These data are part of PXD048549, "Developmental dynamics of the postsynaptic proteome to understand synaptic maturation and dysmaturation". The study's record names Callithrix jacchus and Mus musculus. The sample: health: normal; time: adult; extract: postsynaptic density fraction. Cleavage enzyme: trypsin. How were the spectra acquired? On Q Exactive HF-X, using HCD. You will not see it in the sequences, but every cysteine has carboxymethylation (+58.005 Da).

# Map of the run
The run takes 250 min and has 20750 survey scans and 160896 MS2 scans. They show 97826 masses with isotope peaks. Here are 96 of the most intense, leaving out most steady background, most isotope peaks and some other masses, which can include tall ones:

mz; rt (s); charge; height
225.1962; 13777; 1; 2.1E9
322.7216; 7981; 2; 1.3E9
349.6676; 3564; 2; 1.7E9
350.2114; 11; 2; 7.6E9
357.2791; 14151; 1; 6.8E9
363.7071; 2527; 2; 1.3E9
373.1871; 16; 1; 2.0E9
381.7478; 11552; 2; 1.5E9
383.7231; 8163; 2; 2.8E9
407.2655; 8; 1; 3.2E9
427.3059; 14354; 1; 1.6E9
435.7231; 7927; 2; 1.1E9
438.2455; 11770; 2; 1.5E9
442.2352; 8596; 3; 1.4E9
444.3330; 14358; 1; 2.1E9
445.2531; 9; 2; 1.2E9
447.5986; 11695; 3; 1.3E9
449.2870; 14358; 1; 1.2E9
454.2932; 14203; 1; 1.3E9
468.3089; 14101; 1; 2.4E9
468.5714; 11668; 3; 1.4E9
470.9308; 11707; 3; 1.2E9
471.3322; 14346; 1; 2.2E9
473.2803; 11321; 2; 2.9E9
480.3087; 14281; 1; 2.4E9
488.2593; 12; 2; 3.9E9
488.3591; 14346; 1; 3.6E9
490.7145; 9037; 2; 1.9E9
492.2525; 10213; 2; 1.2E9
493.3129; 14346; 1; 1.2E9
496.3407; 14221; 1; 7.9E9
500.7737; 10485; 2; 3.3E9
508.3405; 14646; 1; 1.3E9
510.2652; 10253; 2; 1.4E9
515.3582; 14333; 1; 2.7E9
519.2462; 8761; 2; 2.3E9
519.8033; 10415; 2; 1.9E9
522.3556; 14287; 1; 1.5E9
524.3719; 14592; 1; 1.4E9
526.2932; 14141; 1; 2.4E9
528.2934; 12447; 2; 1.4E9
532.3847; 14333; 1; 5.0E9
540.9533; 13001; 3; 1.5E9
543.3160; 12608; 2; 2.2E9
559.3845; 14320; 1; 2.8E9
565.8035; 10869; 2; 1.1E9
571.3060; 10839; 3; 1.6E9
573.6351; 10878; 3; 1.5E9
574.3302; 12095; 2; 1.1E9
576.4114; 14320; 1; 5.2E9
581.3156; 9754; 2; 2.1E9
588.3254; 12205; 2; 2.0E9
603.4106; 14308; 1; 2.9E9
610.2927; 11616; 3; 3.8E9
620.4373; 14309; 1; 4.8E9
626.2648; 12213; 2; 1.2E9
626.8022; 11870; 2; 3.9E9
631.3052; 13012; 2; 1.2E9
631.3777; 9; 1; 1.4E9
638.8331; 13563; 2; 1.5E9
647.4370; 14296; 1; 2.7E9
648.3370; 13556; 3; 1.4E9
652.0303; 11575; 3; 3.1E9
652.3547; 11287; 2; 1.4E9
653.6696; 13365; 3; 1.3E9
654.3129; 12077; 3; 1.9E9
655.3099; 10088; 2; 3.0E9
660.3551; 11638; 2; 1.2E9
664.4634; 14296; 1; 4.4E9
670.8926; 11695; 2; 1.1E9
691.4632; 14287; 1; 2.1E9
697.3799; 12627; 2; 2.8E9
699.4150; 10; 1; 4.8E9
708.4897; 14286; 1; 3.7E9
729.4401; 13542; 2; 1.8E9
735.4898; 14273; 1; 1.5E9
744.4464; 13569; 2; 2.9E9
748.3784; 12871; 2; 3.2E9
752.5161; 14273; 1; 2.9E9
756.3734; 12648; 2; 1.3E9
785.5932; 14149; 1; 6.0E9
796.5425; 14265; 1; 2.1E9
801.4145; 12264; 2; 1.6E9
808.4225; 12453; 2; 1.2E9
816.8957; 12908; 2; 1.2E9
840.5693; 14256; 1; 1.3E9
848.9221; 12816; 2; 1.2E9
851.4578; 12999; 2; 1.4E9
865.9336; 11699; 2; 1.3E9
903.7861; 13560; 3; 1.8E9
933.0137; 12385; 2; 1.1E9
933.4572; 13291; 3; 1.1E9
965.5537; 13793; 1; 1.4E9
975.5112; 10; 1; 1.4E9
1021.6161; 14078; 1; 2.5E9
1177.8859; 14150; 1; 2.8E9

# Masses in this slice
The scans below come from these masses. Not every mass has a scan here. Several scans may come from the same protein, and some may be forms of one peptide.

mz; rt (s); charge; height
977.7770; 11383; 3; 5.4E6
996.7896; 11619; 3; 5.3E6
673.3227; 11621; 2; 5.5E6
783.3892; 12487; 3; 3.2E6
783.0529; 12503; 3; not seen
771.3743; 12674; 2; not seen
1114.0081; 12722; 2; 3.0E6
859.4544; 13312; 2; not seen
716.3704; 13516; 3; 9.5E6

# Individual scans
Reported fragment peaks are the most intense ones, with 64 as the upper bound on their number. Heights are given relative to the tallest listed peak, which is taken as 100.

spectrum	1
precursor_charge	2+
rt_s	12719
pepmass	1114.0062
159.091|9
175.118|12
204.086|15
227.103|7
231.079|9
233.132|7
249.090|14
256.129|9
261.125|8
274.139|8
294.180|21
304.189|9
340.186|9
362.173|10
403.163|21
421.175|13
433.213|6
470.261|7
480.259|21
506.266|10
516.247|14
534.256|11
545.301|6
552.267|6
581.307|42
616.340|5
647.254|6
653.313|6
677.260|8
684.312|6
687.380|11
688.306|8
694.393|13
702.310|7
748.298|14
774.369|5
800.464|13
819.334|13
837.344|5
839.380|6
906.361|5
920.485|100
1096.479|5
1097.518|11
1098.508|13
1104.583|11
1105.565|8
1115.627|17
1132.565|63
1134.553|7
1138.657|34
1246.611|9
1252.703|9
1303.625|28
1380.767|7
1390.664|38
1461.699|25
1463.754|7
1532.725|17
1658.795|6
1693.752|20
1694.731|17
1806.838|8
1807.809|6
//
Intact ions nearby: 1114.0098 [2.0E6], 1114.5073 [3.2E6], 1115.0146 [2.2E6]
Ions assigned: y7 at 920.485 | y9 at 1132.565 | y4 at 581.307 | y12 at 1390.664 | y11 at 1303.625 | y13 at 1461.699 | y2 at 294.180 | y3 at 480.259 | b4-H2O at 403.163 | y15 at 1693.752 | y14 at 1532.725 | b7-H2O at 748.298 | b5-H2O at 516.247 | int. TM[Oxidation] at 249.090 | y5 at 694.393 | b8-H2O at 819.334 | b4 at 421.175 | b5 at 534.256 | int. TM[Oxidation]L at 362.173 | a5 at 506.266 | b3-H2O at 256.129 | int. TM[Oxidation]-H2O at 231.079 | imm. W at 159.091 | int. PEI at 340.186 | y10 at 1246.611 | b3 at 274.139 | b6-H2O at 677.260 | y16 at 1806.838 | int. M[Oxidation]L at 261.125 | int. M[Oxidation]L-CO at 233.132 | b7-CH4SO at 702.310 | int. PE at 227.103 | b5-CH4SO at 470.261 | int. PDPEI at 552.267 | int. PDPEIT at 653.313 | int. ATM[Oxidation]L at 433.213 | b8 at 837.344 | b9-H2O at 906.361
Proposed peptide: TATM[Oxidation]LCAASGNPDPEITWFK
Probability correct: 99%

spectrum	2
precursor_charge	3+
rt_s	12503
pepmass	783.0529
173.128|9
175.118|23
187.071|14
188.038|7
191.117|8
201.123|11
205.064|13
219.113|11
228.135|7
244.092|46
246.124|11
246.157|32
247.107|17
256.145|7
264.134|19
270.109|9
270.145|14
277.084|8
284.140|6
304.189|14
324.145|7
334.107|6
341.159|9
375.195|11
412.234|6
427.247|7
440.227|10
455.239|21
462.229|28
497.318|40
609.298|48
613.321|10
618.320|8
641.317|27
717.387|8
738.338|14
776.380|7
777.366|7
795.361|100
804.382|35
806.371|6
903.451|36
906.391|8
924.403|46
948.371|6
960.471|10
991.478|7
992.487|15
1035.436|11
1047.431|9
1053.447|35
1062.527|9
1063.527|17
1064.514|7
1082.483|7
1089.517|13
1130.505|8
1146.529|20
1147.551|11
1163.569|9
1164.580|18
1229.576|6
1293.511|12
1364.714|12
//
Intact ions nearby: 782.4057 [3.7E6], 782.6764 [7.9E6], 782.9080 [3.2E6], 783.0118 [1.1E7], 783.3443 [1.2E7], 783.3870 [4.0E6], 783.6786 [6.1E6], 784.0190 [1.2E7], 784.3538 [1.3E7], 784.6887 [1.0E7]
Ions assigned: b2 at 244.092 | y4 at 497.318 | y1 at 175.118 | y10 at 1130.505 | prec-NH3³⁺ at 777.366 | y11 at 1229.576
Proposed peptide: DQIGVSGGVASFVCQATGDPKPR
Probability correct: 60%
Lower-ranked matches: something unlisted [40%]
Probably mixed in: AFVHWYVGEGM[Oxidation]EEGEFSEAR/3 at m/z 782.68, with b2 at 219.113 | y2 at 246.157 | y3 at 375.195 | b4 at 455.239 | y4 at 462.229 | y5 at 609.298 | b5 at 641.317 | y6 at 738.338 | y7 at 795.361 | b6 at 804.382 | b7 at 903.451 | y8 at 924.403 | b8 at 960.471 | y9 at 1053.447 | b9 at 1089.517 | b10 at 1146.529

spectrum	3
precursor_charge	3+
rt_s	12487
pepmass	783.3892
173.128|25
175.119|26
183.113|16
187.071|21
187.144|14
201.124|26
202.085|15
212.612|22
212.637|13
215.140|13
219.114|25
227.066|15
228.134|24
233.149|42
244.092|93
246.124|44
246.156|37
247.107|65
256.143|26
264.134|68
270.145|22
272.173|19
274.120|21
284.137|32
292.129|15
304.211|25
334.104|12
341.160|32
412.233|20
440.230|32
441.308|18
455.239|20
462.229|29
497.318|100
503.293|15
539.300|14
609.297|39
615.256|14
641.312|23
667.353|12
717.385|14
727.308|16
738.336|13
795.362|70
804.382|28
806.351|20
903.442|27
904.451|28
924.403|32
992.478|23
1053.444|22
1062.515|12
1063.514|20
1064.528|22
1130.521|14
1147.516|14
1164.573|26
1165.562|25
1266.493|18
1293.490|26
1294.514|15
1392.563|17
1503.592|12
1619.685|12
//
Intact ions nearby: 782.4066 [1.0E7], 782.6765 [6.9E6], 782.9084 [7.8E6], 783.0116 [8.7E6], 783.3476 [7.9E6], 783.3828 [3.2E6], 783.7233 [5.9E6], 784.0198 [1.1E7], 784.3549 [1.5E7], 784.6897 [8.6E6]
Ions assigned: y4 at 497.318 | b2 at 244.092 | y1 at 175.119 | y2 at 272.173 | b2-NH3 at 227.066 | y10 at 1130.521
Proposed peptide: DQIGVSGGVASFVCQATGDPKPR isolated at M+1
Probability correct: 60%
Lower-ranked matches: something unlisted [40%]

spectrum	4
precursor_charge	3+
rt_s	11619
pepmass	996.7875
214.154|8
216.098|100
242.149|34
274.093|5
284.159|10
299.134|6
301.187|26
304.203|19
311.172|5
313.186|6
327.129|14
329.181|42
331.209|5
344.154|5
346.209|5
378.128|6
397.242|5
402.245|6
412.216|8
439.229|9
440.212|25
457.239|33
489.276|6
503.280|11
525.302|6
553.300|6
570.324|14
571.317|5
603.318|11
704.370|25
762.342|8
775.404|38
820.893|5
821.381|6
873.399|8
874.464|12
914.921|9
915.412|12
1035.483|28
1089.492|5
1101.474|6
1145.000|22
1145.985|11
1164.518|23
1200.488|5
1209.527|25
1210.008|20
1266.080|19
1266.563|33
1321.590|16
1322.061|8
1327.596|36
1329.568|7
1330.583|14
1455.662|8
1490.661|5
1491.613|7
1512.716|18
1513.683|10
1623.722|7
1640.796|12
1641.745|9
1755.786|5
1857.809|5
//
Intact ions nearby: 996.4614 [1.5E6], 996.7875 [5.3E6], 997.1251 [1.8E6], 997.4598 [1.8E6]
Ions assigned: b3 at 216.098 | b4 at 329.181 | y8 at 775.404 | y12 at 1327.596 | int. LQ at 242.149 | b5 at 457.239 | y10 at 1035.483 | a4 at 301.187 | y7 at 704.370 | y22²⁺ at 1209.527 | b5-NH3 at 440.212 | y11 at 1164.518 | y21²⁺ at 1145.000 | y23²⁺ at 1266.080 | y14 at 1512.716 | y24-NH3²⁺ at 1321.590 | b6 at 570.324 | b13-NH3 at 1330.583 | y15 at 1640.796 | y9 at 874.464 | y6 at 603.318 | b5-H2O at 439.229 | y13 at 1455.662 | int. LQ-CO at 214.154 | b13-H2O at 1329.568 | y15-NH3 at 1623.722 | y4 at 402.245 | y20²⁺ at 1101.474 | int. ALQ at 313.186 | b6-NH3 at 553.300 | y5 at 489.276 | y16 at 1755.786 | y3 at 331.209 | b4-H2O at 311.172 | y15²⁺ at 820.893
Proposed peptide: SGALQIESSEETDQGKYECVATNSAGVR isolated at M+1
Probability correct: 90%
Lower-ranked matches: SGALQIESSEETDQ[Deamidated]GKYECVATNSAGVR [5%]

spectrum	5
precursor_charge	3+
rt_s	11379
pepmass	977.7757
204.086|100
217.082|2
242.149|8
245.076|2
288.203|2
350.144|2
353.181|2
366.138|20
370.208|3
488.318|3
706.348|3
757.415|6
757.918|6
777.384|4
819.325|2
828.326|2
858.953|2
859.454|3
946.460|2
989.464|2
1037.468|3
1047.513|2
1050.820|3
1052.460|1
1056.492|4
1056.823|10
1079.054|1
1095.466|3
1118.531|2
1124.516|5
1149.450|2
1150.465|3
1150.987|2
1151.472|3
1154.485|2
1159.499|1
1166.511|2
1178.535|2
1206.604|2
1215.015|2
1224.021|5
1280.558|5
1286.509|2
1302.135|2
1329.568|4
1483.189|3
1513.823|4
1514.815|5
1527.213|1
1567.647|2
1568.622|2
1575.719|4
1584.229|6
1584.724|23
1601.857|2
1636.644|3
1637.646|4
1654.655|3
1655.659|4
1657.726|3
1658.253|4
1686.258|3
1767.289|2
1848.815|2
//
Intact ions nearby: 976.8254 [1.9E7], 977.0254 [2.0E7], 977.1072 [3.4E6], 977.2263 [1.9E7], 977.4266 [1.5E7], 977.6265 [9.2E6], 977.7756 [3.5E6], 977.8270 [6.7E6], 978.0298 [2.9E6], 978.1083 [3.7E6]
Ions assigned: b3 at 242.149 | y22²⁺ at 1224.021 | y23²⁺ at 1280.558 | y8 at 777.384 | y12 at 1329.568 | y10 at 1037.468 | y20²⁺ at 1095.466 | b4 at 370.208 | y7 at 706.348 | y11 at 1166.511 | y21-NH3²⁺ at 1150.987 | b4-NH3 at 353.181 | y22-H2O²⁺ at 1215.015 | y21²⁺ at 1159.499
Proposed peptide: GALQIEQSEESDQGKYECVATNSAGTR isolated at M+2
Probability correct: 90%

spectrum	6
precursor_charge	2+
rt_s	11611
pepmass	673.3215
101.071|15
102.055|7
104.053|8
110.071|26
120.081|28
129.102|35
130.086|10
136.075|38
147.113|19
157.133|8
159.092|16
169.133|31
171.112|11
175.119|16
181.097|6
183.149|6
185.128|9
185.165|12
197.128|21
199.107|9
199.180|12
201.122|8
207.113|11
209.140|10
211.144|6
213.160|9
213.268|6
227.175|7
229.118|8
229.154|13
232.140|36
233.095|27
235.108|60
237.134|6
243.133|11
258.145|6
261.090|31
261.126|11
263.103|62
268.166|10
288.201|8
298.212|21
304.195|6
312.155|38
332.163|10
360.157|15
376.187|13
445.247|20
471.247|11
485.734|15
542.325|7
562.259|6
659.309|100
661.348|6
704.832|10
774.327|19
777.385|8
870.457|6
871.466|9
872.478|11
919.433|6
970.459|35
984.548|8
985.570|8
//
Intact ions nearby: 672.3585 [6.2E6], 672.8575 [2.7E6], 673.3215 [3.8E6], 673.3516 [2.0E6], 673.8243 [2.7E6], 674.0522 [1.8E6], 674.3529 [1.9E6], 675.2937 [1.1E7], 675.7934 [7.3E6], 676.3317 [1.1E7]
Ions assigned: y7 at 659.309 | b2 at 263.103 | a2 at 235.108 | int. PVD at 312.155 | y2 at 232.140 | y10 at 970.459 | imm. F at 120.081 | y1 at 175.119 | y10²⁺ at 485.734 | b3 at 376.187 | y6 at 562.259
Proposed peptide: DFLPVDPGASN[Deamidated]GR
Probability correct: 98%

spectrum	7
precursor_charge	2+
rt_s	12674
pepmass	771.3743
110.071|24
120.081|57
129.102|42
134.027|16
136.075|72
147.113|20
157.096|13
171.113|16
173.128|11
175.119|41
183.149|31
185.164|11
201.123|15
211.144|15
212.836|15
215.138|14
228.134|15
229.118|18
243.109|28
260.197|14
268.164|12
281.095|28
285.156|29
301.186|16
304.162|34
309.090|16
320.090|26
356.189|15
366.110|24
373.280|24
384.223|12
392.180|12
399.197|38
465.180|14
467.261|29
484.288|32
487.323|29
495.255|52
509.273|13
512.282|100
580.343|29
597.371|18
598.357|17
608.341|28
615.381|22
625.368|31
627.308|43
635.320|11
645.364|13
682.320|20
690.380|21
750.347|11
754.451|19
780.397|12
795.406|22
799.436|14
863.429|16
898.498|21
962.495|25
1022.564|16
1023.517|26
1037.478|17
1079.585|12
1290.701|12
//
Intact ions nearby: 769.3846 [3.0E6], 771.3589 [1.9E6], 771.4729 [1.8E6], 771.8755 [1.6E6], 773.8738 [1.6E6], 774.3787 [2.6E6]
Ions assigned: imm. F at 120.081 | y1 at 175.119 | y2 at 304.162 | b3 at 320.090 | y8 at 962.495 | y8-CH4SO at 898.498 | y7 at 863.429 | y7-CH4SO at 799.436 | y5 at 635.320 | y6 at 750.347
Proposed peptide: TGCFIVIDAM[Oxidation]LER
Probability correct: 90%

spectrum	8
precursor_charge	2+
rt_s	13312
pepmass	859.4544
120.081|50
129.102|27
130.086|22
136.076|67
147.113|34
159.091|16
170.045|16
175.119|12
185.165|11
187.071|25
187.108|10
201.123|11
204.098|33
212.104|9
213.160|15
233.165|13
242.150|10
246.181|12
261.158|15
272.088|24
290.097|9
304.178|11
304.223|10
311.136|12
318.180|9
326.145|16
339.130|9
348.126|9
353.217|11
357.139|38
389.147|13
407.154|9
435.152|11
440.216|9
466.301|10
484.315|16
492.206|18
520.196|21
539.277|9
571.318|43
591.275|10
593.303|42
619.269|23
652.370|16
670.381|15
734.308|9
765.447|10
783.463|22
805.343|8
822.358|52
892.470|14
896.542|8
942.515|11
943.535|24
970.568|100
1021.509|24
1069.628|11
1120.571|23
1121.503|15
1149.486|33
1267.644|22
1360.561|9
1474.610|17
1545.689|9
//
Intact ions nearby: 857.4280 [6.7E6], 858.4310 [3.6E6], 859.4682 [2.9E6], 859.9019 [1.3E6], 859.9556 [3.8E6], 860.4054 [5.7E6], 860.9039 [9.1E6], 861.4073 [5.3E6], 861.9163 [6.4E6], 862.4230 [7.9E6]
Ions assigned: imm. Y at 136.076 | y8 at 822.358 | int. PGSD at 357.139 | y2 at 204.098 | y2-NH3 at 187.071 | int. PGSDYV at 619.269 | b8 at 783.463 | int. DYVN at 492.206 | b5 at 484.315 | b2 at 213.160 | y11 at 1121.503 | a2 at 185.165 | b8-H2O at 765.447 | b5-H2O at 466.301 | y8-NH3 at 805.343 | b9 at 896.542
Proposed peptide: VLLSAIEGIPGSDYVNA
Probability correct: 90%

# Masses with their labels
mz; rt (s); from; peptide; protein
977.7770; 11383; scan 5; GALQIEQSEESDQGKYECVATNSAGTR isolated at M+2; PTPRD
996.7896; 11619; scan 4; SGALQIESSEETDQGKYECVATNSAGVR isolated at M+1; a variant or close relative of PTPRD
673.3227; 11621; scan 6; DFLPVDPGASN[Deamidated]GR; a variant or close relative of PTPRD
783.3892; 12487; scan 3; DQIGVSGGVASFVCQATGDPKPR isolated at M+1 (uncertain); a variant or close relative of PTPRD, if the peptide is right
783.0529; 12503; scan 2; DQIGVSGGVASFVCQATGDPKPR (uncertain); a variant or close relative of PTPRD, if the peptide is right
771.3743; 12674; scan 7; TGCFIVIDAM[Oxidation]LER; PTPRD (or a close relative)
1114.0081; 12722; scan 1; TATM[Oxidation]LCAASGNPDPEITWFK; PTPRD (or a close relative)
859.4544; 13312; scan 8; VLLSAIEGIPGSDYVNA; PTPRD
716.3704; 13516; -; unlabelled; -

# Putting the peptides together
- Scans 1, 4, 5, 6, 7 and 8: 6 peptides of Receptor-type tyrosine-protein phosphatase S (PTPRD, A0A8I3X5Q5) or of its close relatives. Scans 2 and 3 may belong here too.